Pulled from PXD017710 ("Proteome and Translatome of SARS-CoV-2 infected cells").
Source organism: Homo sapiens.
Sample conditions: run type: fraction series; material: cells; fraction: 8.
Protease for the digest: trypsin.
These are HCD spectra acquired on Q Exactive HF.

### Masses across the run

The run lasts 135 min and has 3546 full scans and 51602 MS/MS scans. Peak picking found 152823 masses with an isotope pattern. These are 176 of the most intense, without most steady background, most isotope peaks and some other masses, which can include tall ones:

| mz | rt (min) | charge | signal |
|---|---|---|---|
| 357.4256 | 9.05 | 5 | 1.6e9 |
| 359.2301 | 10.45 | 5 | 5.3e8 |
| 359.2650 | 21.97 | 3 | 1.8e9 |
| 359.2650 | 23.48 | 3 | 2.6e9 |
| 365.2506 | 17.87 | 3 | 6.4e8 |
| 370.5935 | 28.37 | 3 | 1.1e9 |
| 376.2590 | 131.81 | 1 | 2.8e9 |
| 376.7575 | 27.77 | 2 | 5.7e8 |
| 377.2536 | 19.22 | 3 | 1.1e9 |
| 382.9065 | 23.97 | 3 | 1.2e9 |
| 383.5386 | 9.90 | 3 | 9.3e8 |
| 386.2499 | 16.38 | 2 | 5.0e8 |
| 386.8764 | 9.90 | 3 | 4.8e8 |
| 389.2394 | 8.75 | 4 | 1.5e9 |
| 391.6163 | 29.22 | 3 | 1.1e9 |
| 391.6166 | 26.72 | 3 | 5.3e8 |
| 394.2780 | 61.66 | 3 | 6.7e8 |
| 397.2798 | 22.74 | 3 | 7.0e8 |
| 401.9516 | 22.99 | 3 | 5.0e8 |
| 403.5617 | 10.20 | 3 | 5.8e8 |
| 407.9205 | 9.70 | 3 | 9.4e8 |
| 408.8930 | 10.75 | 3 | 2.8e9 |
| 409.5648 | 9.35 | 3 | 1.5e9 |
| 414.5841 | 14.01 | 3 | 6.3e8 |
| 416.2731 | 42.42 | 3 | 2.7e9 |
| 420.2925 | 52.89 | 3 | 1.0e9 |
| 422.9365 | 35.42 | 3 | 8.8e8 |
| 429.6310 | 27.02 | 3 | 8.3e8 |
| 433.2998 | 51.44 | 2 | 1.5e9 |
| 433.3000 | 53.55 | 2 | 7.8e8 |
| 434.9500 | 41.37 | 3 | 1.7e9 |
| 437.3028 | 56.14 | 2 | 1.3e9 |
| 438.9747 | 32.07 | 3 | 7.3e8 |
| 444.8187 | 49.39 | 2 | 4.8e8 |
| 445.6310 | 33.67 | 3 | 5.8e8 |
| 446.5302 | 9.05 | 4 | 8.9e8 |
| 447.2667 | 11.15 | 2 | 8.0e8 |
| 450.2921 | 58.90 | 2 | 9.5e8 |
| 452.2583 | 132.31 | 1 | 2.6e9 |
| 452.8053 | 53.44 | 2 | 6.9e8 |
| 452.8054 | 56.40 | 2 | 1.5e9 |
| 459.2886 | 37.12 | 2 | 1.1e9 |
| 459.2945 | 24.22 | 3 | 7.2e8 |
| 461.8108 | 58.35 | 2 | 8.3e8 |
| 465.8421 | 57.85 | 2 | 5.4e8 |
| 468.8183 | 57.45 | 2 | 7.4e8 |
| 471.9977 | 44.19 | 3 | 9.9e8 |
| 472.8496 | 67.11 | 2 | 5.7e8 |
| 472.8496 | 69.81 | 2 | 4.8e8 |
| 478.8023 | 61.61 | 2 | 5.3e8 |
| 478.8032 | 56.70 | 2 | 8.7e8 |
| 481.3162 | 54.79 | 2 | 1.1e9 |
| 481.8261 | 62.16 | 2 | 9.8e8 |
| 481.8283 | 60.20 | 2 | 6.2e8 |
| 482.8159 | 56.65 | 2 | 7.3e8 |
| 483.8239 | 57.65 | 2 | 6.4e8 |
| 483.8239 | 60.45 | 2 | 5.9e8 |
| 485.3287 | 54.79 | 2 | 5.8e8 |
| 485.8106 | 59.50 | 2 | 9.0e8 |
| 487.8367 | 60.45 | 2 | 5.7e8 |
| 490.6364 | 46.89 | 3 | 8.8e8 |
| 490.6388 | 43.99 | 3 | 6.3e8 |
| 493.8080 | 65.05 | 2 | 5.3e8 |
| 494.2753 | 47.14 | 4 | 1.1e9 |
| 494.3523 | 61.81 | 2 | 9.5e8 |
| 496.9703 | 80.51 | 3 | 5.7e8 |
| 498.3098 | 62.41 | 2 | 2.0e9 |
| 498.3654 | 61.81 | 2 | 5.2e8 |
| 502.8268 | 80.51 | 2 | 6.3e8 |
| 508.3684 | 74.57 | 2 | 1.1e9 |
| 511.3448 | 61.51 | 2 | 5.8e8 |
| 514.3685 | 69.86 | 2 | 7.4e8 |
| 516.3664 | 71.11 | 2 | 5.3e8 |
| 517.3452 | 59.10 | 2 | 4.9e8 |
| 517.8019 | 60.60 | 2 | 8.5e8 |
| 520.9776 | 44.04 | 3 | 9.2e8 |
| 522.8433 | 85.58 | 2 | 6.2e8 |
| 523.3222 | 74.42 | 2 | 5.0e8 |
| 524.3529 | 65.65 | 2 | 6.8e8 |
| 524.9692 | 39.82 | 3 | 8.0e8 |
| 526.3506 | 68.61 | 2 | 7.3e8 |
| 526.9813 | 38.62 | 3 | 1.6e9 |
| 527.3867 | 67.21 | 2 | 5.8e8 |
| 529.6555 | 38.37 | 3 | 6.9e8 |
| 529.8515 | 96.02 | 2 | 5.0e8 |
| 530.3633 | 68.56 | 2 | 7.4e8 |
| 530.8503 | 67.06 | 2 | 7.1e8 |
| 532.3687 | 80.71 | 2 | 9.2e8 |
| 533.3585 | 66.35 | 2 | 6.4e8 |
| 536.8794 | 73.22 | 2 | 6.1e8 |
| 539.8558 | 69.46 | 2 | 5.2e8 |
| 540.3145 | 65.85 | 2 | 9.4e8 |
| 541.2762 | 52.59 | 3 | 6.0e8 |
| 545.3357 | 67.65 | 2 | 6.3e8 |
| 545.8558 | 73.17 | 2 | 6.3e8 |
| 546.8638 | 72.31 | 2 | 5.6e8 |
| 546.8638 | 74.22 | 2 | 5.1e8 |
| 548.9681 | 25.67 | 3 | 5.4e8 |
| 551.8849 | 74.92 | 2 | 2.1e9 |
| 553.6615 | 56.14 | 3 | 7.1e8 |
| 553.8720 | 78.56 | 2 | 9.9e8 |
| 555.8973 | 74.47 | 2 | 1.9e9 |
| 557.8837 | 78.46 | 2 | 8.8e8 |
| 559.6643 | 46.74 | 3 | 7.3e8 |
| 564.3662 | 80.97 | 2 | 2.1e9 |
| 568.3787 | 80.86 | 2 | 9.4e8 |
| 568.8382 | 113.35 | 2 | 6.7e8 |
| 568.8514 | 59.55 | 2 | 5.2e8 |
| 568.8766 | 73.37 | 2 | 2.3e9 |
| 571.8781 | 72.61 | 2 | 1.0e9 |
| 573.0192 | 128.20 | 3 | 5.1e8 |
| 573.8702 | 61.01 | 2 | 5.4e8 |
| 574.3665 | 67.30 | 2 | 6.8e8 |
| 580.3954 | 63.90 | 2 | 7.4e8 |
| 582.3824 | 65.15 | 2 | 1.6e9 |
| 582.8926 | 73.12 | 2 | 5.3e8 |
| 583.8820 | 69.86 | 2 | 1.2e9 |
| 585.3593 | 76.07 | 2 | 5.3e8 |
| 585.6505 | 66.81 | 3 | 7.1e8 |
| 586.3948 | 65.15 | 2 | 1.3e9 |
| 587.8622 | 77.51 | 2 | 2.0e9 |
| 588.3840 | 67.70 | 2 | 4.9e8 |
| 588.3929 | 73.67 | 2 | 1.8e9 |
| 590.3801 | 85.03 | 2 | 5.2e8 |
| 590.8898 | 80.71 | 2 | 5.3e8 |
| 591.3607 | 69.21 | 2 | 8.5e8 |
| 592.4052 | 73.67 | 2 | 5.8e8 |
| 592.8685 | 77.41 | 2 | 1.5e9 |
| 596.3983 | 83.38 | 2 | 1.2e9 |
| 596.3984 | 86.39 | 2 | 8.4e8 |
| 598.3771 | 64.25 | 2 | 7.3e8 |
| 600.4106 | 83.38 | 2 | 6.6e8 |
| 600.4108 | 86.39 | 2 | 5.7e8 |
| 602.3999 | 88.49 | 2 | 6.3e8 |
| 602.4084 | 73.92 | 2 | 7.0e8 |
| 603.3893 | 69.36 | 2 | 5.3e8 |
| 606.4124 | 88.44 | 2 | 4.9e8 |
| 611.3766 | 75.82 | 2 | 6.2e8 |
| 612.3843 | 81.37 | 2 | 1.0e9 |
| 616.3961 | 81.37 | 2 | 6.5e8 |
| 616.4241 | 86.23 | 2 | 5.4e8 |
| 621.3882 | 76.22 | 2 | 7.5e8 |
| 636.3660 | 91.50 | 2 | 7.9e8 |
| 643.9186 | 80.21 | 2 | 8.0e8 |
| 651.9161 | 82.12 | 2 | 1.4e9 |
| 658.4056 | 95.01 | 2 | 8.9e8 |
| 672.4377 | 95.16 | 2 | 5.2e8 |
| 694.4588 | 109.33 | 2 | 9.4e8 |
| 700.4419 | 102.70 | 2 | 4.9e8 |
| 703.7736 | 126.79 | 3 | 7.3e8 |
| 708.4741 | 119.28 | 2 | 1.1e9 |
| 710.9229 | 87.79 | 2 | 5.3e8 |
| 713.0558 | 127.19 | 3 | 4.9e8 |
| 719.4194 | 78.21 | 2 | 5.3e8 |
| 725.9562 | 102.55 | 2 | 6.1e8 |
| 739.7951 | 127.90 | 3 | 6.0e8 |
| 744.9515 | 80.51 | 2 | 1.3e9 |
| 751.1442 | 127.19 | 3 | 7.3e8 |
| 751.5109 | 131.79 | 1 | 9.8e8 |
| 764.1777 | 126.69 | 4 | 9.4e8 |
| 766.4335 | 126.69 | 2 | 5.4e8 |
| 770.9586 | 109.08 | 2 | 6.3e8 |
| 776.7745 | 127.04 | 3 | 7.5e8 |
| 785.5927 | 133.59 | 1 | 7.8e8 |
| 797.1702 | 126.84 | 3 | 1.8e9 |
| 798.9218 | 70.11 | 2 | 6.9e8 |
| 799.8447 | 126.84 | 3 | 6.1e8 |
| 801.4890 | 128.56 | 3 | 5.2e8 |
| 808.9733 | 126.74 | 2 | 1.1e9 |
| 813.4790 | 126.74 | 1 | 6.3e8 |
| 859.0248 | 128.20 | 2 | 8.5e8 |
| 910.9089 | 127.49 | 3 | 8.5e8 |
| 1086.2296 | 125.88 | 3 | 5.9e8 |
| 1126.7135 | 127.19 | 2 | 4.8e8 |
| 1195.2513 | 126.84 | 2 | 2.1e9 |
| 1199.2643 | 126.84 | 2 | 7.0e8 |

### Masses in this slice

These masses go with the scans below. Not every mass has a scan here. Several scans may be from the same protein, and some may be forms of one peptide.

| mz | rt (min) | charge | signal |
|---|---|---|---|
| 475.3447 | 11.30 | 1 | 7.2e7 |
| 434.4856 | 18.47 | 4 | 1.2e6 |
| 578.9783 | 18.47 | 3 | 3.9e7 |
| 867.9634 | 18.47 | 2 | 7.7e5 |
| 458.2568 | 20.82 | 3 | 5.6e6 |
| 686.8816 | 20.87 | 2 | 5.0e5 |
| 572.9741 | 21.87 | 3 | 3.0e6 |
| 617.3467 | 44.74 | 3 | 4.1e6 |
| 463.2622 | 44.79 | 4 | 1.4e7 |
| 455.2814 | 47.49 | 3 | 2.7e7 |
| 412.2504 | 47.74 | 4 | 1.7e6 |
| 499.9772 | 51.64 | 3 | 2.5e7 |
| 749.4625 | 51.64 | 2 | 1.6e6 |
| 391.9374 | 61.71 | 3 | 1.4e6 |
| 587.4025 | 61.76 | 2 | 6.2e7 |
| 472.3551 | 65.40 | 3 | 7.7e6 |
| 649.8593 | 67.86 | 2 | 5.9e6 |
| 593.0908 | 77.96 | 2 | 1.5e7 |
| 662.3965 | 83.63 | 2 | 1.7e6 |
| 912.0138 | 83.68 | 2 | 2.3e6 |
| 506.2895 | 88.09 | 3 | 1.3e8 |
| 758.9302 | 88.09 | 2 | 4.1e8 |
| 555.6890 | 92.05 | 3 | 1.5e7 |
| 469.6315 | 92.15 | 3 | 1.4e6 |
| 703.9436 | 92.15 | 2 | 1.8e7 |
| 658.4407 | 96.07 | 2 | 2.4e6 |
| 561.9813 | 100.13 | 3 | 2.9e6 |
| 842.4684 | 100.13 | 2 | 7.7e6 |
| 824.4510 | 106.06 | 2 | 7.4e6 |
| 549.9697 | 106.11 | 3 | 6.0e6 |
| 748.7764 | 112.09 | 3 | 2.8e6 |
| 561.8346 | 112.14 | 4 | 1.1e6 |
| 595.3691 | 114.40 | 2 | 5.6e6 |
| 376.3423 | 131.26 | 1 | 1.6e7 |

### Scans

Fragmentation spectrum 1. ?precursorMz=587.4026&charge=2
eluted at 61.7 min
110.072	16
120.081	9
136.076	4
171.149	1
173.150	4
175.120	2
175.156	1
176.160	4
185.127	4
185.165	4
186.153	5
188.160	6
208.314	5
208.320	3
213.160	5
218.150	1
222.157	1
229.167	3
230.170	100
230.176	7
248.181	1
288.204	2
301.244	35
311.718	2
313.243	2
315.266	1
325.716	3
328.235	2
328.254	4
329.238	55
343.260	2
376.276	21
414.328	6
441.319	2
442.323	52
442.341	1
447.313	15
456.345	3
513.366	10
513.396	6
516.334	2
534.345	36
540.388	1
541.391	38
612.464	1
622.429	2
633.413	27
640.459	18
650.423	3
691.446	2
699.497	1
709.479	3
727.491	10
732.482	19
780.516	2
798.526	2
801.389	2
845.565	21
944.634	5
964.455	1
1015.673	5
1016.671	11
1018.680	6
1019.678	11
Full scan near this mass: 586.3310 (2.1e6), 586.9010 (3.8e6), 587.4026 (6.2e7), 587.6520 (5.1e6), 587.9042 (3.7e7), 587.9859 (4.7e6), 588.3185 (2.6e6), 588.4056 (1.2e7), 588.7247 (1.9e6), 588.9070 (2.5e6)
Matched peaks:
230.170  whole tag
329.238  b(1)+
442.323  b(2)+
541.391  b(3)+
534.345  y(3)+
301.244  a(1)+
633.413  y(4)+
845.565  y(6)+
376.276  y(1)+
732.482  y(5)+
640.459  b(4)+
447.313  y(2)+
727.491  b(5)+
513.396  a(3)+
414.328  a(2)+
213.160  internal LV
185.165  internal LV-CO
709.479  b(5)-H2O+
780.516  b(6)-H2O+
798.526  b(6)+
516.334  y(3)-H2O+
699.497  a(5)+
612.464  a(4)+
Possible identities: {"(tmt)-VLVVSAK(tmt)": "99%"}
Source protein: BolA-like protein 2 (BOLA2, Q9H3K6)

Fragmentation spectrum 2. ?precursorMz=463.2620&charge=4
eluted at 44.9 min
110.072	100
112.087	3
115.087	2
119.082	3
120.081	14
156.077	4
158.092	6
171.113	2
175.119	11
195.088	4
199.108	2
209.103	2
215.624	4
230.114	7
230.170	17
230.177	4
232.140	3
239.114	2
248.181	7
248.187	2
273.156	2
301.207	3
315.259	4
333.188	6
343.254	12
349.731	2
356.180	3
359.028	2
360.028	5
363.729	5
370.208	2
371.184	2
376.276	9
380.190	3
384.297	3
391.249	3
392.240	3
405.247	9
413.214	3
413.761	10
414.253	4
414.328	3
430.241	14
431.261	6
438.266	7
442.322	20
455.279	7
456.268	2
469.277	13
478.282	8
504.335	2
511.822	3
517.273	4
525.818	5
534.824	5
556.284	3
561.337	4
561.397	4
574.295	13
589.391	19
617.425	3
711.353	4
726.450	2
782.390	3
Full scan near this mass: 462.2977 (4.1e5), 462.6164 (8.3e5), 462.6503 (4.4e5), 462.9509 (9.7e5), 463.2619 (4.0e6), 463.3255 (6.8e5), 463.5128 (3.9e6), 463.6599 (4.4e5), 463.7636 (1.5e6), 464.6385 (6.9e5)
Matched peaks:
110.072  imm(H)
442.322  b(2)+
589.391  b(3)+
230.170  whole tag
430.241  y(4)+
120.081  imm(F)
469.277  b(6)-H2O++
574.295  y(6)+
343.254  b(1)+
175.119  y(1)+
405.247  b(5)-H2O++
478.282  b(6)++
230.114  internal TQ
333.188  y(3)+
158.092  y(1)-NH3+
363.729  b(4)++
534.824  b(7)++
525.818  b(7)-H2O++
215.624  y(4)++
517.273  y(5)+
195.088  internal HG
315.259  a(1)+
711.353  y(7)+
561.397  a(3)+
561.337  b(8)-H2O++
414.253  b(5)++
232.140  y(2)+
556.284  y(6)-H2O+
782.390  y(8)+
414.328  a(2)+
413.214  y(4)-NH3+
112.087  imm(R-NH3)
356.180  y(7)++
239.114  internal HT
199.108  internal PT
726.450  b(4)+
209.103  internal AH
171.113  internal PT-CO
Possible identities: {"(tmt)-LVFHTQLAHGSPTGR": "99%"}
Source protein: PDZ domain-containing protein GIPC1 (GIPC1, O14908)

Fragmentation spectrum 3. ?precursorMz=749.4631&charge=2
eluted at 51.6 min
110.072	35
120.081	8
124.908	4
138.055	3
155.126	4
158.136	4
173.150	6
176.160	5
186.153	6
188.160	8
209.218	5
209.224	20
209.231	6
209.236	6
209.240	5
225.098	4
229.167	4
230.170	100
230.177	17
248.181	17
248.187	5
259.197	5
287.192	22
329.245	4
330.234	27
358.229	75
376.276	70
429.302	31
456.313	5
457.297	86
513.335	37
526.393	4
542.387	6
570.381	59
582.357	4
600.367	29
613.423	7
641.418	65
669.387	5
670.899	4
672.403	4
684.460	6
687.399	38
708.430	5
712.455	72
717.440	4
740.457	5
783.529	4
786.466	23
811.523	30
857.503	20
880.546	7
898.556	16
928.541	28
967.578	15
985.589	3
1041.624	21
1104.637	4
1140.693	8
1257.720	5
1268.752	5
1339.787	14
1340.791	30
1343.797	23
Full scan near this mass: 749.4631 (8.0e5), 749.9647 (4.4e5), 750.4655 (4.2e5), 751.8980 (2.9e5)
Matched peaks:
230.170  whole tag
457.297  b(3)+
358.229  b(2)+
712.455  b(6)+
376.276  y(1)+
641.418  b(5)+
570.381  b(4)+
687.399  y(4)+
513.335  y(2)+
110.072  imm(H)
429.302  a(3)+
811.523  b(7)+
600.367  y(3)+
928.541  y(7)+
330.234  a(2)+
786.466  y(5)+
287.192  b(1)+
1041.624  y(8)+
857.503  y(6)+
898.556  b(8)+
967.578  b(9)-H2O+
1140.693  y(9)+
613.423  a(5)+
880.546  b(8)-H2O+
542.387  a(4)+
684.460  a(6)+
669.387  y(4)-H2O+
259.197  a(1)+
740.457  parent-H2O++
1104.637  b(10)-H2O+
225.098  internal SH
582.357  y(3)-H2O+
783.529  a(7)+
985.589  b(9)+
Possible identities: {"(tmt)-GAVLAAVSSHK(tmt)": "99%"}
Source protein: Peripheral plasma membrane protein CASK (CASK, O14936)

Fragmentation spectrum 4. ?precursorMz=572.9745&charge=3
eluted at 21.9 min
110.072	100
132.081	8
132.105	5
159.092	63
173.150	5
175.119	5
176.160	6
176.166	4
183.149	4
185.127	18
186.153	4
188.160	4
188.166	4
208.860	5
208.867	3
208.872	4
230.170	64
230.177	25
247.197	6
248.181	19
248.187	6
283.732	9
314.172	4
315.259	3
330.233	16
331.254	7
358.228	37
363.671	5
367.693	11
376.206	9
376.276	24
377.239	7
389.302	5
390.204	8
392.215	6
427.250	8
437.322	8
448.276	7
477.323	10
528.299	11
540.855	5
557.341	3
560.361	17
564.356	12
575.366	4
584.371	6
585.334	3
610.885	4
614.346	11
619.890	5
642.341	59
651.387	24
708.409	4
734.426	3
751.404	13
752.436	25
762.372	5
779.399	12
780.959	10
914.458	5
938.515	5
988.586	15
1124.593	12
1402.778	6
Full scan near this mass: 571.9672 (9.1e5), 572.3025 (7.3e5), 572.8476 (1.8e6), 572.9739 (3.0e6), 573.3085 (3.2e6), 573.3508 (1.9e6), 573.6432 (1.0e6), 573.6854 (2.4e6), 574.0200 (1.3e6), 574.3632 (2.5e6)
Matched peaks:
110.072  imm(H)
230.170  whole tag
159.092  imm(W)
642.341  b(4)+
358.228  b(1)+
752.436  y(5)+
651.387  y(4)+
376.276  y(1)+
330.233  a(1)+
751.404  a(5)+
779.399  b(5)+
564.356  y(3)+
528.299  b(3)+
614.346  a(4)+
477.323  y(2)+
427.250  b(2)+
390.204  b(5)++
762.372  b(5)-NH3+
938.515  y(6)+
734.426  y(5)-H2O+
Possible identities: {"(tmt)-QS(-h2o)TNHWTSSTK(tmt)": "80%", "(tmt)-QST(-h2o)NHWTSSTK(tmt)": "5%"}
The doubt is over which residue is modified.
Source protein: Cingulin (CGN, Q9P2M7)

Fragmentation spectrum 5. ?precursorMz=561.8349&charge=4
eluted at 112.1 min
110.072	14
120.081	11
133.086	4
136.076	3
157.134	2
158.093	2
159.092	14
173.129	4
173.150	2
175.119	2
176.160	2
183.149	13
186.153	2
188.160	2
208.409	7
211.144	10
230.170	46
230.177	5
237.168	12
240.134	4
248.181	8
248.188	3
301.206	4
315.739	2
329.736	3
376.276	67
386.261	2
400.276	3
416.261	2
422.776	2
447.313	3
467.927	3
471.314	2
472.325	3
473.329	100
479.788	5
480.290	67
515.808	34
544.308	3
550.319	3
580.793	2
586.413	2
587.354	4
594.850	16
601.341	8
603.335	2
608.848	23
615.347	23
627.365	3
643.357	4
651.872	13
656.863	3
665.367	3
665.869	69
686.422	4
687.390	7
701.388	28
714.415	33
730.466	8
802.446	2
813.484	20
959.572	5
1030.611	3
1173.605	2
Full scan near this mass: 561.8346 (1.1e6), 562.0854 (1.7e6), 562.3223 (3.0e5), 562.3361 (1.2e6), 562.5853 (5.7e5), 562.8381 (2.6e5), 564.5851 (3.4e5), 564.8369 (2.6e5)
Matched peaks:
473.329  y(2)+
665.869  b(7)++
376.276  y(1)+
480.290  b(4)++
230.170  whole tag
515.808  b(5)++
701.388  b(8)++
608.848  b(6)++
159.092  imm(W)
183.149  internal LP-CO
237.168  y(2)++
211.144  internal LP
730.466  y(5)+
959.572  b(4)+
301.206  b(1)+
1030.611  b(5)+
329.736  b(2)++
656.863  b(7)-H2O++
586.413  y(3)+
422.776  b(3)++
Possible identities: {"(tmt)-AK(tmt)WDAWNALGSLPK(tmt)": "99%"}
Source protein: Enoyl-CoA delta isomerase 2 (ECI2, O75521)

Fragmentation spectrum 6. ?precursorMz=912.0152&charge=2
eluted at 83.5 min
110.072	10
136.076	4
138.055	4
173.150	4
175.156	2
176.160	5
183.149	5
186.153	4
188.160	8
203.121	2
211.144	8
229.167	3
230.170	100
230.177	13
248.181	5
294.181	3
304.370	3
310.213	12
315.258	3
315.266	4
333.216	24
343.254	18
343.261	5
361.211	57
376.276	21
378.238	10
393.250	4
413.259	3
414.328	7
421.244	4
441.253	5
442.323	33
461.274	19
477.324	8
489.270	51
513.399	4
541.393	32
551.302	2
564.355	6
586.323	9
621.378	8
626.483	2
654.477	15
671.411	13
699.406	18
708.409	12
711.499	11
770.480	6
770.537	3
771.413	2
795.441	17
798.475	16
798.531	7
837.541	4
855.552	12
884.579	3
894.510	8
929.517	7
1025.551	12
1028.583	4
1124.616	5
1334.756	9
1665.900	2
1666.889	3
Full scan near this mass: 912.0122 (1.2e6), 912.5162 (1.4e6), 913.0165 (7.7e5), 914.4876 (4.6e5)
Matched peaks:
230.170  whole tag
361.211  b(1)+
489.270  b(2)+
333.216  a(1)+
376.276  y(1)+
461.274  a(2)+
699.406  b(4)+
795.441  y(6)+
798.475  b(5)+
671.411  a(4)+
1025.551  y(8)+
310.213  internal PLV
708.409  y(5)+
1334.756  y(11)+
586.323  b(3)+
477.324  y(2)+
211.144  internal PL
621.378  y(4)+
894.510  y(7)+
929.517  b(6)+
564.355  y(3)+
770.480  a(5)+
183.149  internal PL-CO
441.253  internal PLVM
1124.616  y(9)+
1028.583  b(7)+
Possible identities: {"(tmt)-MQPLVMVSSGSTK(tmt)": "99%"}
Source protein: Cingulin (CGN, Q9P2M7)

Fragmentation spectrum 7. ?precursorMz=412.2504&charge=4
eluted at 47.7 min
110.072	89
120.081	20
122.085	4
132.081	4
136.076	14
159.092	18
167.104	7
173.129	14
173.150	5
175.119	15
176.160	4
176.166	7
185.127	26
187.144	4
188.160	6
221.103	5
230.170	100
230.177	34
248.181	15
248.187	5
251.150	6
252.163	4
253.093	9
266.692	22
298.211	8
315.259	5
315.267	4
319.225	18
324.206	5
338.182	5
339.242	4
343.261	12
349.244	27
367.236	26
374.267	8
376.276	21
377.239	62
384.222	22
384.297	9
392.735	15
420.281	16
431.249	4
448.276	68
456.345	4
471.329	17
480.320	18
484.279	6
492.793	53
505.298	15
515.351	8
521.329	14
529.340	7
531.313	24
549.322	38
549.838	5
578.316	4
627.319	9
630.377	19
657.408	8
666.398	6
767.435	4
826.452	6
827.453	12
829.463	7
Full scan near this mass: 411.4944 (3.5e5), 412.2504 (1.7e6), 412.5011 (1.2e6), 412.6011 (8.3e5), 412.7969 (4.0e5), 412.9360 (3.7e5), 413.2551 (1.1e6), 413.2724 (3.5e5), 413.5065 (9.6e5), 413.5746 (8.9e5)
Matched peaks:
230.170  whole tag
110.072  imm(H)
448.276  b(2)+
377.239  b(1)+
492.793  y(6)++
549.322  b(3)+
349.244  a(1)+
531.313  b(3)-H2O+
266.692  y(2)++
384.222  y(4)-NH3++
376.276  y(1)+
120.081  imm(F)
630.377  y(3)-NH3+
420.281  a(2)+
392.735  y(4)++
521.329  a(3)+
253.093  internal HD
515.351  y(2)-NH3+
251.150  internal LH
484.279  y(6)-NH3++
324.206  y(3)++
338.182  internal SLH
767.435  y(4)-NH3+
Possible identities: {"(tmt)-FATLSLHDRK(tmt)": "99%"}
Source protein: WD repeat-containing protein 20 (WDR20, Q8TBZ3)

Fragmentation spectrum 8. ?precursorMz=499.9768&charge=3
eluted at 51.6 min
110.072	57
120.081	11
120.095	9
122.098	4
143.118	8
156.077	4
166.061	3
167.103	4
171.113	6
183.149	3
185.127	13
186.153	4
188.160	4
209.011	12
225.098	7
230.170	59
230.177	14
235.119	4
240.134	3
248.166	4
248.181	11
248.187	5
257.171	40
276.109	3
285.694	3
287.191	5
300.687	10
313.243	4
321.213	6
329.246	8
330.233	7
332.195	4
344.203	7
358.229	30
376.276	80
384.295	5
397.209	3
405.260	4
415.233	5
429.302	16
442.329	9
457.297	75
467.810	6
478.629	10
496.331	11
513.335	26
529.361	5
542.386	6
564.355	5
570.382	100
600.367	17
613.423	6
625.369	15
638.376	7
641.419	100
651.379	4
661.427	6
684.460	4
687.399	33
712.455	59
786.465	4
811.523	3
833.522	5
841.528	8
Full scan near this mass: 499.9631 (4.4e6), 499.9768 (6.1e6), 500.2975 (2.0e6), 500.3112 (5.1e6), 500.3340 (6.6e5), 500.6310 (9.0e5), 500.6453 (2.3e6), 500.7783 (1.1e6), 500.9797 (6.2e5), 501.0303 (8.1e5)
The same neutral mass as scan 3, at another charge and at about the same time. Shared peaks include scan 3's b(5)+, b(6)+, b(7)+, y(1)+, y(2)+, y(3)+, y(4)+ and y(5)+.
Matched peaks:
641.419  b(5)+
570.382  b(4)+
376.276  y(1)+
457.297  b(3)+
230.170  whole tag
712.455  b(6)+
110.072  imm(H)
257.171  y(2)++
687.399  y(4)+
358.229  b(2)+
513.335  y(2)+
600.367  y(3)+
429.302  a(3)+
185.127  internal LA
300.687  y(3)++
143.118  internal AV-CO
225.098  internal SH
330.233  a(2)+
344.203  y(4)++
613.423  a(5)+
171.113  internal AV
542.386  a(4)+
287.191  b(1)+
786.465  y(5)+
684.460  a(6)+
811.523  b(7)+
Possible identities: {"(tmt)-GAVLAAVSSHK(tmt)": "99%"}
Source protein: Peripheral plasma membrane protein CASK (CASK, O14936)

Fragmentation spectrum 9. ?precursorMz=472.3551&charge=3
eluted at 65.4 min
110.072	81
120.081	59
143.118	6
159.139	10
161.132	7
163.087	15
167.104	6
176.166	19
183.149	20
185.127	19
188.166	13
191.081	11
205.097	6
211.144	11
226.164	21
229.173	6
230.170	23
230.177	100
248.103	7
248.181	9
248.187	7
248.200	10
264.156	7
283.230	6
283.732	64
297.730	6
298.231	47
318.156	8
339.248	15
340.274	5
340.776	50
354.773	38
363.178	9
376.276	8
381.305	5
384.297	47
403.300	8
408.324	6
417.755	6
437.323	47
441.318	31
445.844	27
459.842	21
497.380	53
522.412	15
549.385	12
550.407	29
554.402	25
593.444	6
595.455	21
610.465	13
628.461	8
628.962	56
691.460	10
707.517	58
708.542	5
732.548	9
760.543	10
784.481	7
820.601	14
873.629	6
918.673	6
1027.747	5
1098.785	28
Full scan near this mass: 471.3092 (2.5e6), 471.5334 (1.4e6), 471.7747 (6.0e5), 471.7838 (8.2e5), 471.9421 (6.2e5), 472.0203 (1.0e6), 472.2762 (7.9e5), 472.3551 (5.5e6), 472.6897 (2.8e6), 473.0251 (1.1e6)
Matched peaks: -
Possible identities: none found

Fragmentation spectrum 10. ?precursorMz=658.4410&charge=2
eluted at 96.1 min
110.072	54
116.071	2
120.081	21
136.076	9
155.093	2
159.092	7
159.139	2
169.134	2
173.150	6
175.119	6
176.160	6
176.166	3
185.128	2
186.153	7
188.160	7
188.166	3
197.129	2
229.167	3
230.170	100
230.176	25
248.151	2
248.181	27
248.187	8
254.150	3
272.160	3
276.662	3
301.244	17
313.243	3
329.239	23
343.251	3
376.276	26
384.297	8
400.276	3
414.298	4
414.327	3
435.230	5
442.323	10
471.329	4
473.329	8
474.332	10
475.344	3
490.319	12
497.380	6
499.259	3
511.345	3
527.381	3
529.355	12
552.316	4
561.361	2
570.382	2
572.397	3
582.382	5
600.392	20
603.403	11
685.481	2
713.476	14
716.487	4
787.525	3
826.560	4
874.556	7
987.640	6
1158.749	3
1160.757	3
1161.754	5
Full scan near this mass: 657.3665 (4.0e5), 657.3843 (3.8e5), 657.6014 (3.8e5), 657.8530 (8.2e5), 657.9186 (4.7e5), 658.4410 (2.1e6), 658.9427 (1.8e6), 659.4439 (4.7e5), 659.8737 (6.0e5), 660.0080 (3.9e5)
Matched peaks:
230.170  whole tag
376.276  y(1)+
329.239  b(1)+
600.392  b(4)+
301.244  a(1)+
713.476  b(5)+
490.319  y(2)+
529.355  b(3)+
603.403  y(3)+
442.323  b(2)+
874.556  y(6)+
987.640  y(7)+
582.382  b(4)-H2O+
826.560  b(6)+
716.487  y(4)+
572.397  a(4)+
787.525  y(5)+
272.160  internal LSA
511.345  b(3)-H2O+
254.150  internal LSA-H2O
414.327  a(2)+
685.481  a(5)+
Possible identities: {"(tmt)-VLSAIINK(tmt)": "99%"}
Source protein: Intron Large complex component GCFC2 (GCFC2, P16383)

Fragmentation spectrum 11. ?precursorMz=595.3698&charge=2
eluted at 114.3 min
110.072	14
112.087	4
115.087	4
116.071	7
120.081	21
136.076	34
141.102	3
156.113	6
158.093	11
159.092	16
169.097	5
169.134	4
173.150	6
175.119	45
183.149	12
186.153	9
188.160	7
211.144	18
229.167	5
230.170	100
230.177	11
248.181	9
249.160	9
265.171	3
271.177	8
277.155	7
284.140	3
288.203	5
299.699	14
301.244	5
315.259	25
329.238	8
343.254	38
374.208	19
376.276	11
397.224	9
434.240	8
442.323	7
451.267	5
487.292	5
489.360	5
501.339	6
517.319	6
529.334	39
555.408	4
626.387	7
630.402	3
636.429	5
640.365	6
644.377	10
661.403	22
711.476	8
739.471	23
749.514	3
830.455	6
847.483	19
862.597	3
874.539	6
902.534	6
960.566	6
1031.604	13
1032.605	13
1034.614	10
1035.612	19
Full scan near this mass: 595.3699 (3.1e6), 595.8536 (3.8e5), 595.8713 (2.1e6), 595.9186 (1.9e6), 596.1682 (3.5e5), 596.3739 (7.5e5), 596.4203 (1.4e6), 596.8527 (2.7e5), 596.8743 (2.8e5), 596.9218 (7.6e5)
Matched peaks:
230.170  whole tag
175.119  y(1)+
529.334  b(2)+
343.254  b(1)+
136.076  imm(Y)
315.259  a(1)+
739.471  b(4)+
661.403  y(5)+
374.208  internal PLY
847.483  y(6)+
211.144  internal PL
159.092  imm(W)
183.149  internal PL-CO
158.093  y(1)-NH3+
644.377  y(5)-NH3+
397.224  internal WPL
249.160  internal LY-CO
711.476  a(4)+
434.240  y(3)-NH3+
271.177  y(2)-NH3+
277.155  internal LY
626.387  b(3)+
830.455  y(6)-NH3+
501.339  a(2)+
902.534  b(5)+
874.539  a(5)+
288.203  y(2)+
487.292  internal PLYL
451.267  y(3)+
112.087  imm(R-NH3)
284.140  internal WP
Possible identities: {"(tmt)-IWPLYLR": "99%"}
Source protein: Pre-mRNA-splicing factor SYF1 (XAB2, Q9HCS7)

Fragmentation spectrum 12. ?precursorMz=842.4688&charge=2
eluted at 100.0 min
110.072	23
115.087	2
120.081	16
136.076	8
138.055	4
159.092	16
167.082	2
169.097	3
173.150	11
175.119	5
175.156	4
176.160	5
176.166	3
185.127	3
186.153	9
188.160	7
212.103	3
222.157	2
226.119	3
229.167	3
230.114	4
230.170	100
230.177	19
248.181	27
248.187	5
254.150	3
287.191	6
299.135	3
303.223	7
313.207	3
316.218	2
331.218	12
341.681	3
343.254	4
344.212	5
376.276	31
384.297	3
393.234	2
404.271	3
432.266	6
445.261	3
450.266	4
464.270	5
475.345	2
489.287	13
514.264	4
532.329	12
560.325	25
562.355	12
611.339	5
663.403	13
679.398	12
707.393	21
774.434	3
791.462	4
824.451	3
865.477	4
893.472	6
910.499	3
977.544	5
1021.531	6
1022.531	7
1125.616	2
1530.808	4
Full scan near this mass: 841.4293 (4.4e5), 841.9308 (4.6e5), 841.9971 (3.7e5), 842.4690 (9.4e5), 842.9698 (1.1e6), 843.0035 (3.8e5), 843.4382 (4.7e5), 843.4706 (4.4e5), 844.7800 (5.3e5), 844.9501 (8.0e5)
Matched peaks:
230.170  whole tag
376.276  y(1)+
560.325  b(4)+
707.393  b(5)+
159.092  imm(W)
120.081  imm(F)
489.287  b(3)+
663.403  y(3)+
679.398  a(5)+
562.355  y(2)+
532.329  a(4)+
331.218  b(1)+
303.223  a(1)+
1022.531  b(7)+ isotope
432.266  b(2)+
1021.531  b(7)+
893.472  b(6)+
977.544  y(5)+
865.477  a(6)+
791.462  y(4)+
230.114  internal TGA
212.103  internal TGA-H2O
774.434  y(4)-NH3+
404.271  a(2)+
Possible identities: {"(tmt)-TTGAFWQTWK(tmt)": "99%"}
Source protein: Pre-mRNA-splicing factor SYF1 (XAB2, Q9HCS7)

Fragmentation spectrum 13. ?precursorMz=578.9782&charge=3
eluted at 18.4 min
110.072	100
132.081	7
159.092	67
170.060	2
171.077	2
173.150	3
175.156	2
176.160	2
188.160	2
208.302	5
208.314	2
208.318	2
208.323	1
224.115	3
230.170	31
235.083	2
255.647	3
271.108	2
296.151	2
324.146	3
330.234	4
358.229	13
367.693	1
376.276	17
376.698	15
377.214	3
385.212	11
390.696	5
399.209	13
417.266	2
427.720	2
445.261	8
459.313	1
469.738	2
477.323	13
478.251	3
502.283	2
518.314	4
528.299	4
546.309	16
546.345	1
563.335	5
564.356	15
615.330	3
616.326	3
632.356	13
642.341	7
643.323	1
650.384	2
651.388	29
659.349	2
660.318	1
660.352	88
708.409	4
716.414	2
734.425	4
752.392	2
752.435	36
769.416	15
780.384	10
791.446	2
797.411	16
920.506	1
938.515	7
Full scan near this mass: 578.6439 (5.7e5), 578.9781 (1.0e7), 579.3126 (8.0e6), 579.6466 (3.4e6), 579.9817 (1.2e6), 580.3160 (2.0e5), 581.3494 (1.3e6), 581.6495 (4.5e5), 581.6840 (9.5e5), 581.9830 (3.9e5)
Matched peaks:
110.072  imm(H)
660.352  b(4)+
159.092  imm(W)
752.435  y(5)+
230.170  whole tag
651.388  y(4)+
376.276  y(1)+
797.411  b(5)+
546.309  b(3)+
769.416  a(5)+
564.356  y(3)+
632.356  a(4)+
477.323  y(2)+
358.229  b(1)+
399.209  b(5)++
780.384  b(5)-NH3+
445.261  b(2)+
642.341  b(4)-H2O+
938.515  y(6)+
390.696  b(5)-NH3++
528.299  b(3)-H2O+
330.234  a(1)+
734.425  y(5)-H2O+
518.314  a(3)+
324.146  internal HW
296.151  internal HW-CO
417.266  a(2)+
920.506  y(6)-H2O+
459.313  y(2)-H2O+
643.323  b(4)-NH3+
546.345  y(3)-H2O+
Possible identities: {"(tmt)-QSTNHWTSSTK(tmt)": "99%"}
Source protein: Cingulin (CGN, Q9P2M7)

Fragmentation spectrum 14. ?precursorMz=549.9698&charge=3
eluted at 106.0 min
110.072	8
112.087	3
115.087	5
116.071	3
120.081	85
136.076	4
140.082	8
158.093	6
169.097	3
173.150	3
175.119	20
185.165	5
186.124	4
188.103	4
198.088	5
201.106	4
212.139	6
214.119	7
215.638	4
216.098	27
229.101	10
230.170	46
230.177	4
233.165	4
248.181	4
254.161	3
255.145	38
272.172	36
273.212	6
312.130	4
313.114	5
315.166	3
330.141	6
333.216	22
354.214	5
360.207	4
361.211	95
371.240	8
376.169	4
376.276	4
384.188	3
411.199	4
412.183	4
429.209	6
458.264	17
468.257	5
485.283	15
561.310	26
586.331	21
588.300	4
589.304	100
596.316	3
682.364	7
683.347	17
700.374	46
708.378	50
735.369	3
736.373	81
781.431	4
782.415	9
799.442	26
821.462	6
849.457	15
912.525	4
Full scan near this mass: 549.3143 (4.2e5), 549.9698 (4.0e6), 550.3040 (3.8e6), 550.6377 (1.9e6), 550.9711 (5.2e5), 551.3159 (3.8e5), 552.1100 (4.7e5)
Matched peaks:
589.304  b(3)+
361.211  b(1)+
120.081  imm(F)
736.373  b(4)+
708.378  a(4)+
700.374  y(6)+
230.170  whole tag
255.145  y(2)-NH3+
272.172  y(2)+
216.098  internal NT
561.310  a(3)+
799.442  y(7)+
333.216  a(1)+
586.331  y(5)+
175.119  y(1)+
458.264  b(2)+
683.347  y(6)-NH3+
849.457  b(5)+
485.283  y(4)+
229.101  internal PM
782.415  y(7)-NH3+
371.240  y(3)+
214.119  internal VN
682.364  y(6)-H2O+
821.462  a(5)+
158.093  y(1)-NH3+
330.141  internal NTN
429.209  internal VNTN
198.088  internal NT-H2O
468.257  y(4)-NH3+
354.214  y(3)-NH3+
312.130  internal NTN-H2O
781.431  y(7)-H2O+
912.525  y(8)+
376.169  internal PMF
186.124  y(3)++
201.106  internal PM-CO
188.103  internal NT-CO
112.087  imm(R-NH3)
315.166  internal VNT
254.161  y(2)-H2O+
Possible identities: {"(tmt)-MPMFIVNTNVPR": "99%"}
Source protein: Macrophage migration inhibitory factor (MIF, P14174)

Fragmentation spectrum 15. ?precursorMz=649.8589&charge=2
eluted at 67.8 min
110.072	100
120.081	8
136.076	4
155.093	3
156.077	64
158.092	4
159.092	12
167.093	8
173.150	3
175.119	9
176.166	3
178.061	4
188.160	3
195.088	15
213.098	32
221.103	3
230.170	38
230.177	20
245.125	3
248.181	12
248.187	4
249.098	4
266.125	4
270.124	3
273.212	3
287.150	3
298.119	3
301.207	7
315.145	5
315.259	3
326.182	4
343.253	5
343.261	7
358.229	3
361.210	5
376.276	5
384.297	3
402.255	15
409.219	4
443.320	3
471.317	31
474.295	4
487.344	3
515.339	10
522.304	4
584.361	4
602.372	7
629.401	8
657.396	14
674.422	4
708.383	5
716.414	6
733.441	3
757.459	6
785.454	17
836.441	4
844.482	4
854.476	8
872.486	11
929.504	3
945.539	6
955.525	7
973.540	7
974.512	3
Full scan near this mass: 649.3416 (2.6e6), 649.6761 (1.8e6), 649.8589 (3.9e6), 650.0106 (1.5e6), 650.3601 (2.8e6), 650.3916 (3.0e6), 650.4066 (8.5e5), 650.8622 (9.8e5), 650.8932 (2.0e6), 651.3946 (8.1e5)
Matched peaks:
110.072  imm(H)
156.077  y(1)+
230.170  whole tag
213.098  y(2)+
471.317  b(2)+
785.454  b(4)+
195.088  y(2)-H2O+
657.396  b(3)+
159.092  imm(W)
872.486  b(5)+
854.476  b(5)-H2O+
629.401  a(3)+
955.525  b(6)-H2O+
973.540  b(6)+
945.539  a(6)+
757.459  a(4)+
315.145  internal QW
343.253  b(1)+
326.182  y(3)+
409.219  y(4)-H2O+
443.320  a(2)+
287.150  internal QW-CO
315.259  a(1)+
Possible identities: {"(tmt)-LQWQSTLGH": "99%"}
Source protein: Cullin-4B (CUL4B, Q13620)

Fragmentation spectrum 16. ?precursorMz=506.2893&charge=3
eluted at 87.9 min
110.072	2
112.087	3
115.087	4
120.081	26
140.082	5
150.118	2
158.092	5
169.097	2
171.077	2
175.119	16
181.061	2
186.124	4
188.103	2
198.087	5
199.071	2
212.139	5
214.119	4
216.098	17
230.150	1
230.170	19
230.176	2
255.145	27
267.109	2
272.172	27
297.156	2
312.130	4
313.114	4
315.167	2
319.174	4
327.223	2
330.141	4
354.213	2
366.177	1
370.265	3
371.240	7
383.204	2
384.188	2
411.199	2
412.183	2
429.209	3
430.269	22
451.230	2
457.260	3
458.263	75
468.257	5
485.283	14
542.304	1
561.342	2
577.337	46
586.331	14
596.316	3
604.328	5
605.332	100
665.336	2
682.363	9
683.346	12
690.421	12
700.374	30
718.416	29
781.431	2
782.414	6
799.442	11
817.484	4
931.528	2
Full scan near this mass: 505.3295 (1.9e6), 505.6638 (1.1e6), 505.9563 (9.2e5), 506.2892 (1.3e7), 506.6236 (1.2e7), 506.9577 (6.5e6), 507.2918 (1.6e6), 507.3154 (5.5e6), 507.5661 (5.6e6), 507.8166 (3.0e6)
Compared with scan 14, this peptide measures about 131.04 Da lighter. The peaks in common include that scan's y(1)+, y(2)+, y(3)+, y(3)++, y(4)+, y(5)+, y(6)+ and y(7)+. Shifted by that mass: that scan's b(2)+ to 327.223 (b(1)+ here), b(3)+ to 458.263 (b(2)+ here), b(4)+ to 605.332 (b(3)+ here), b(5)+ to 718.416 (b(4)+ here).
Matched peaks:
605.332  b(3)+
458.263  b(2)+
577.337  a(3)+
700.374  y(6)+
718.416  b(4)+
255.145  y(2)-NH3+
272.172  y(2)+
120.081  imm(F)
430.269  a(2)+
230.170  whole tag
216.098  internal NT
175.119  y(1)+
485.283  y(4)+
586.331  y(5)+
683.346  y(6)-NH3+
690.421  a(4)+
799.442  y(7)+
682.363  y(6)-H2O+
371.240  y(3)+
782.414  y(7)-NH3+
468.257  y(4)-NH3+
158.092  y(1)-NH3+
198.087  internal NT-H2O
312.130  internal NTN-H2O
214.119  internal VN
817.484  b(5)+
330.141  internal NTN
186.124  y(3)++
429.209  internal VNTN
112.087  imm(R-NH3)
354.213  y(3)-NH3+
781.431  y(7)-H2O+
188.103  internal NT-CO
931.528  b(6)+
327.223  b(1)+
297.156  internal VNT-H2O
315.167  internal VNT
Possible identities: {"(tmt)-PMFIVNTNVPR": "99%"}
Source protein: Macrophage migration inhibitory factor (MIF, P14174)

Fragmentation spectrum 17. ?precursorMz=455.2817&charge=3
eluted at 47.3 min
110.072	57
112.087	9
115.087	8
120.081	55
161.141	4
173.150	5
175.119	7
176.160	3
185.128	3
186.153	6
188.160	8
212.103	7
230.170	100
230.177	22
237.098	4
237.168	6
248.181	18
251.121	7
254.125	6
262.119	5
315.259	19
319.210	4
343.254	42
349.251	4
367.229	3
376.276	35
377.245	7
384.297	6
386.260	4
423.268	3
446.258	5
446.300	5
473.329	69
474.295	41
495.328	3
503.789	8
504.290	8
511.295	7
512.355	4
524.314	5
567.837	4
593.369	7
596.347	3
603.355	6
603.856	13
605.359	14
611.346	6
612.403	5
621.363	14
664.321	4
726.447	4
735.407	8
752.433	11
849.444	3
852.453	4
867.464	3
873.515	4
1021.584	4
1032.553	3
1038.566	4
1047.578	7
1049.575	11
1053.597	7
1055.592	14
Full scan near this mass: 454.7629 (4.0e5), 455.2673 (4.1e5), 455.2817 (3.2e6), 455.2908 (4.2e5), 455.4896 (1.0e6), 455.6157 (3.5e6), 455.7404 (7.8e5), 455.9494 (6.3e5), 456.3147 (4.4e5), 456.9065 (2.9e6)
Matched peaks:
230.170  whole tag
473.329  y(2)+
120.081  imm(F)
343.254  b(1)+
474.295  b(2)+
376.276  y(1)+
315.259  a(1)+
621.363  b(3)+
112.087  imm(R-NH3)
735.407  b(4)+
511.295  y(6)++
593.369  a(3)+
237.168  y(2)++
603.355  b(3)-H2O+
612.403  y(3)-NH3+
446.258  b(5)++
262.119  internal FN
446.300  a(2)+
726.447  y(4)-NH3+
1021.584  y(6)+
873.515  y(5)-NH3+
Possible identities: {"(tmt)-IMFNRPK(tmt)": "99%"}
Source protein: Enoyl-CoA delta isomerase 2 (ECI2, O75521)

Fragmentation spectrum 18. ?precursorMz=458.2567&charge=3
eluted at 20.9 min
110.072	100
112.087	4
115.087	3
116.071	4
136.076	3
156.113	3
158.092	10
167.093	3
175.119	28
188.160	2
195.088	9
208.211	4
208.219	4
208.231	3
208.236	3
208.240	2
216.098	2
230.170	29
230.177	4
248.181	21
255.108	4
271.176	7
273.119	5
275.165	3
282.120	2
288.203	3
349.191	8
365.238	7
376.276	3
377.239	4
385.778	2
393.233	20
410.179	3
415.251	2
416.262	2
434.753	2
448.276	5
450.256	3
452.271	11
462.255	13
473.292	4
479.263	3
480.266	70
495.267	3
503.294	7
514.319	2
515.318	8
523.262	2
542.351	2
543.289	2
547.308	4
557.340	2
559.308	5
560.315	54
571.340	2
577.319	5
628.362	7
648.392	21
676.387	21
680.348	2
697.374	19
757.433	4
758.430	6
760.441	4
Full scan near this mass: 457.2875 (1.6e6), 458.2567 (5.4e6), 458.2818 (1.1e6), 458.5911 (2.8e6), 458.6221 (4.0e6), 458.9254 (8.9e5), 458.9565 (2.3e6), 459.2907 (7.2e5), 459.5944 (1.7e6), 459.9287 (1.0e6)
Matched peaks:
110.072  imm(H)
480.266  b(2)+
560.315  y(5)+
230.170  whole tag
175.119  y(1)+
648.392  a(4)+
676.387  b(4)+
393.233  b(1)+
697.374  y(6)+
462.255  b(2)-H2O+
452.271  a(2)+
158.092  y(1)-NH3+
195.088  internal HG
349.191  y(6)++
271.176  y(2)-NH3+
503.294  y(4)+
365.238  a(1)+
273.119  internal GSQ
577.319  b(3)+
559.308  b(3)-H2O+
255.108  internal GSQ-H2O
112.087  imm(R-NH3)
136.076  imm(Y)
288.203  y(2)+
410.179  internal HGSQ
167.093  internal HG-CO
216.098  internal SQ
416.262  y(3)+
680.348  y(6)-NH3+
282.120  internal HGS
Possible identities: {"(tmt)-YSPVHGSQLR": "99%"}
Source protein: Ankyrin repeat and LEM domain-containing protein 2 (ANKLE2, Q86XL3)

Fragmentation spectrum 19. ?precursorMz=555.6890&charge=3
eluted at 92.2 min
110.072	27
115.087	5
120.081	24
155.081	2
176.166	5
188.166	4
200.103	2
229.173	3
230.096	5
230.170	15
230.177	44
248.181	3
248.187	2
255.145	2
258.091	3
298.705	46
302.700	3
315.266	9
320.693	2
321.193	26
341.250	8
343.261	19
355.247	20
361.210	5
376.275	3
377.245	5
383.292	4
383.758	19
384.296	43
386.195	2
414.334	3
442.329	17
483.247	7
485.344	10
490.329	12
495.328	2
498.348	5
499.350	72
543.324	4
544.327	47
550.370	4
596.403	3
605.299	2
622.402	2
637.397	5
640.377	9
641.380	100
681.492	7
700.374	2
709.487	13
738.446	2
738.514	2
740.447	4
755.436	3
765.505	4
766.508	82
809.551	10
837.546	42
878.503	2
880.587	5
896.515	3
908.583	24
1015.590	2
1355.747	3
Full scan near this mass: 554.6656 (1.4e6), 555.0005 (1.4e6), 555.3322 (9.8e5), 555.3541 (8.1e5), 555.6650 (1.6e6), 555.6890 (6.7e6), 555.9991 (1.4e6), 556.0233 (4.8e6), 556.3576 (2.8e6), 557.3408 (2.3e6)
Matched peaks: -
Possible identities: no reliable match

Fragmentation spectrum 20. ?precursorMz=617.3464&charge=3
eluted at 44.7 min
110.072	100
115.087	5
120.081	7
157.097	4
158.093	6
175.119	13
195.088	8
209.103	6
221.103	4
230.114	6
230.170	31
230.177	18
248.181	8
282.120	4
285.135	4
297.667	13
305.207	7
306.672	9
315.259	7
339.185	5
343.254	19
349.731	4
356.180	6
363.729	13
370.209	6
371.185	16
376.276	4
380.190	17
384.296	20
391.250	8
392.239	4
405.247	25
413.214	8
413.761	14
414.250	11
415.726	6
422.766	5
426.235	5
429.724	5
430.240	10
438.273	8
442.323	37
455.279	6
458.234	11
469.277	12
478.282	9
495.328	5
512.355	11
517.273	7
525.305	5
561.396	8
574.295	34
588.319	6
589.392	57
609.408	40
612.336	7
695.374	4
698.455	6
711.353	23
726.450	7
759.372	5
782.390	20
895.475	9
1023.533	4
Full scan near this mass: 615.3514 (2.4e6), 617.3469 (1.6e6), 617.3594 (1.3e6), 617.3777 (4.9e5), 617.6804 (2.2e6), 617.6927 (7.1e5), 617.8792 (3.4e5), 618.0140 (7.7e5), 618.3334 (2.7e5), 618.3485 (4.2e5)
The same neutral mass as scan 2, at another charge and at about the same time. Shared peaks include that scan's b(6)++, y(1)+, y(4)+, y(5)+, y(6)+, y(7)+, y(7)++ and y(8)+.
Matched peaks:
110.072  imm(H)
589.392  b(3)+
442.323  b(2)+
574.295  y(6)+
230.170  whole tag
405.247  b(5)-H2O++
711.353  y(7)+
782.390  y(8)+
343.254  b(1)+
175.119  y(1)+
363.729  b(4)++
469.277  b(6)-H2O++
414.250  b(5)++
430.240  y(4)+
895.475  y(9)+
478.282  b(6)++
195.088  internal HG
561.396  a(3)+
413.214  y(4)-NH3+
517.273  y(5)+
315.259  a(1)+
726.450  b(4)+
120.081  imm(F)
158.093  y(1)-NH3+
209.103  internal AH
356.180  y(7)++
230.114  internal TQ
698.455  a(4)+
282.120  internal HGS
1023.533  y(10)+
285.135  internal FH
Possible identities: {"(tmt)-LVFHTQLAHGSPTGR": "99%"}
Source protein: PDZ domain-containing protein GIPC1 (GIPC1, O14908)

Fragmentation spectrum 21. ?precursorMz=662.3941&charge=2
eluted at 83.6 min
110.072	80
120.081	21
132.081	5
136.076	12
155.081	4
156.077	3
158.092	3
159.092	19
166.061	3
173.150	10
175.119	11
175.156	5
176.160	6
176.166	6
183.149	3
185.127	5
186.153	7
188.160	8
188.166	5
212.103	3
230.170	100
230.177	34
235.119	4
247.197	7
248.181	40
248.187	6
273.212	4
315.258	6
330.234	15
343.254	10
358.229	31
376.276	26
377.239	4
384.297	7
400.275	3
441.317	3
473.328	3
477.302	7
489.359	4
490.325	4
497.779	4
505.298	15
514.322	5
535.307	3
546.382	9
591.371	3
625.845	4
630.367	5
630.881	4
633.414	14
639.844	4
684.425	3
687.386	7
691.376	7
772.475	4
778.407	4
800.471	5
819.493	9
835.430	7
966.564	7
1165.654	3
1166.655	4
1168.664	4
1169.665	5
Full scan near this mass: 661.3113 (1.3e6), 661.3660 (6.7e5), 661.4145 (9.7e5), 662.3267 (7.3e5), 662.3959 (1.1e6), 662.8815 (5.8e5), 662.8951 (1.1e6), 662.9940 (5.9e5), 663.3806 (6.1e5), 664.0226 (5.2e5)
Matched peaks:
230.170  whole tag
358.229  b(1)+
376.276  y(1)+
120.081  imm(F)
159.092  imm(W)
330.234  a(1)+
505.298  b(2)+
633.414  y(4)+
546.382  y(3)+
819.493  y(5)+
966.564  y(6)+
691.376  b(3)+
477.302  a(2)+
835.430  b(5)+
778.407  b(4)+
489.359  y(2)+
Possible identities: {"(tmt)-QFWSGLK(tmt)": "99%"}
Source protein: Intron Large complex component GCFC2 (GCFC2, P16383)

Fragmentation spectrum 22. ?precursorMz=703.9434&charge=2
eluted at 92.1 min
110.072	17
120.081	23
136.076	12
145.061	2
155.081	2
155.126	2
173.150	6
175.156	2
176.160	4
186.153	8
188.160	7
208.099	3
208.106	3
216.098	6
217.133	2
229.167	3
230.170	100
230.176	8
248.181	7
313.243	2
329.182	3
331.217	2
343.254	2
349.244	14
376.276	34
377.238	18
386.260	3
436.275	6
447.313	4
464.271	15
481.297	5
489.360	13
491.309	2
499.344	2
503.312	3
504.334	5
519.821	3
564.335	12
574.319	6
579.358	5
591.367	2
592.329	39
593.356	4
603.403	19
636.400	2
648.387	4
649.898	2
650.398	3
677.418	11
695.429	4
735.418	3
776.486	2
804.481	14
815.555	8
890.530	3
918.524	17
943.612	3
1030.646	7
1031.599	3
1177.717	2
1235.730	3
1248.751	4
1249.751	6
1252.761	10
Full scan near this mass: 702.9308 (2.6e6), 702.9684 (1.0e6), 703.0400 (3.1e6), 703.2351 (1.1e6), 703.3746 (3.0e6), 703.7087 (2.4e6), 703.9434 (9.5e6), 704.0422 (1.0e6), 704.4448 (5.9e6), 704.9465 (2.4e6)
Matched peaks:
230.170  whole tag
592.329  b(3)+
376.276  y(1)+
120.081  imm(F)
603.403  y(3)+
377.238  b(1)+
918.524  b(6)+
464.271  b(2)+
349.244  a(1)+
804.481  b(5)+
489.360  y(2)+
564.335  a(3)+
815.555  y(5)+
1030.646  y(7)+
436.275  a(2)+
216.098  internal SQ
574.319  b(3)-H2O+
695.429  parent-NH3++
329.182  internal SQI
890.530  a(6)+
1031.599  b(7)+
943.612  y(6)+
776.486  a(5)+
Possible identities: {"(tmt)-FSQIVNLK(tmt)": "99%"}
Source protein: Cleavage and polyadenylation specificity factor subunit 2 (CPSF2, Q9P2I0)

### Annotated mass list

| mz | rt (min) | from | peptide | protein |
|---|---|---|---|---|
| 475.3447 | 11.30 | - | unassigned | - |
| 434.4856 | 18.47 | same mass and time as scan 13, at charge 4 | (tmt)-QSTNHWTSSTK(tmt) | CGN |
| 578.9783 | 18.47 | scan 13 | (tmt)-QSTNHWTSSTK(tmt) | CGN |
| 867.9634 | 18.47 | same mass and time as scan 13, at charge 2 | (tmt)-QSTNHWTSSTK(tmt) | CGN |
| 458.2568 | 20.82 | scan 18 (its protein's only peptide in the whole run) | (tmt)-YSPVHGSQLR | ANKLE2 (rests on one peptide) |
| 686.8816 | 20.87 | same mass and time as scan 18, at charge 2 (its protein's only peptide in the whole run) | (tmt)-YSPVHGSQLR | ANKLE2 (rests on one peptide) |
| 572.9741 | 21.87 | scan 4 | (tmt)-QS(-h2o)TNHWTSSTK(tmt) (site uncertain) | CGN |
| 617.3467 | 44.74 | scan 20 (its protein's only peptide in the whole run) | (tmt)-LVFHTQLAHGSPTGR | GIPC1 (rests on one peptide) |
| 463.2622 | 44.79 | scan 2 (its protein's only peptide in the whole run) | (tmt)-LVFHTQLAHGSPTGR | GIPC1 (rests on one peptide) |
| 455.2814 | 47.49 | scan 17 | (tmt)-IMFNRPK(tmt) | ECI2 |
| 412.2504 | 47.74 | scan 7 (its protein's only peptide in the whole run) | (tmt)-FATLSLHDRK(tmt) | WDR20 (rests on one peptide) |
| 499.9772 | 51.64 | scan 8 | (tmt)-GAVLAAVSSHK(tmt) | CASK |
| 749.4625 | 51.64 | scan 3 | (tmt)-GAVLAAVSSHK(tmt) | CASK |
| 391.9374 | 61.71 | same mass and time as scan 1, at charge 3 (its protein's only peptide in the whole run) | (tmt)-VLVVSAK(tmt) | BOLA2 (rests on one peptide) |
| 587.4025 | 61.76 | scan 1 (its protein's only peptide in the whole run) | (tmt)-VLVVSAK(tmt) | BOLA2 (rests on one peptide) |
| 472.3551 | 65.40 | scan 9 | unassigned | - |
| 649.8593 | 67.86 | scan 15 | (tmt)-LQWQSTLGH | CUL4B |
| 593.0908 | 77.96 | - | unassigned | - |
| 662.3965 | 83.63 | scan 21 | (tmt)-QFWSGLK(tmt) | GCFC2 |
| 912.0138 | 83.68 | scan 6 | (tmt)-MQPLVMVSSGSTK(tmt) | CGN |
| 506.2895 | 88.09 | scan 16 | (tmt)-PMFIVNTNVPR | MIF |
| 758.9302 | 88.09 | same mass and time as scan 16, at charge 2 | (tmt)-PMFIVNTNVPR | MIF |
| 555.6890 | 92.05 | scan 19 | unassigned | - |
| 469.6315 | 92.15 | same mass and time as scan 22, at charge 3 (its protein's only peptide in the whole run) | (tmt)-FSQIVNLK(tmt) | CPSF2 (rests on one peptide) |
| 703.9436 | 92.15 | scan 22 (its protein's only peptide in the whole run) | (tmt)-FSQIVNLK(tmt) | CPSF2 (rests on one peptide) |
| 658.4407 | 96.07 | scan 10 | (tmt)-VLSAIINK(tmt) | GCFC2 |
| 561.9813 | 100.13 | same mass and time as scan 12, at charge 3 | (tmt)-TTGAFWQTWK(tmt) | XAB2 |
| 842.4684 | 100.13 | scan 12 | (tmt)-TTGAFWQTWK(tmt) | XAB2 |
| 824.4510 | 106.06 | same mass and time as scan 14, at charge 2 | (tmt)-MPMFIVNTNVPR | MIF |
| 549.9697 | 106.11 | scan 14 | (tmt)-MPMFIVNTNVPR | MIF |
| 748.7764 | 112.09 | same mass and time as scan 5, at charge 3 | (tmt)-AK(tmt)WDAWNALGSLPK(tmt) | ECI2 |
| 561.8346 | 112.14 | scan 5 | (tmt)-AK(tmt)WDAWNALGSLPK(tmt) | ECI2 |
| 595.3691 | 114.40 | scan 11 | (tmt)-IWPLYLR | XAB2 |
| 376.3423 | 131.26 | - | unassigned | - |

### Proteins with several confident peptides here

- Scans 4, 6 and 13: 2 peptides of Cingulin (CGN, Q9P2M7). These scans cover residues 230-240 and 344-356 of its 1203 residues.
- Scans 5 and 17: 2 peptides of Enoyl-CoA delta isomerase 2 (ECI2, O75521). These scans cover residues 91-104 and 153-159 of its 394 residues.
- Scans 10 and 21: 2 peptides of Intron Large complex component GCFC2 (GCFC2, P16383). These scans cover residues 549-556 and 646-652 of its 781 residues.
- Scans 11 and 12: 2 peptides of Pre-mRNA-splicing factor SYF1 (XAB2, Q9HCS7). These scans cover residues 148-154 and 699-708 of its 855 residues.
- Scans 14 and 16: 2 peptides of Macrophage migration inhibitory factor (MIF, P14174). These scans cover residues 1-12 of its 115 residues.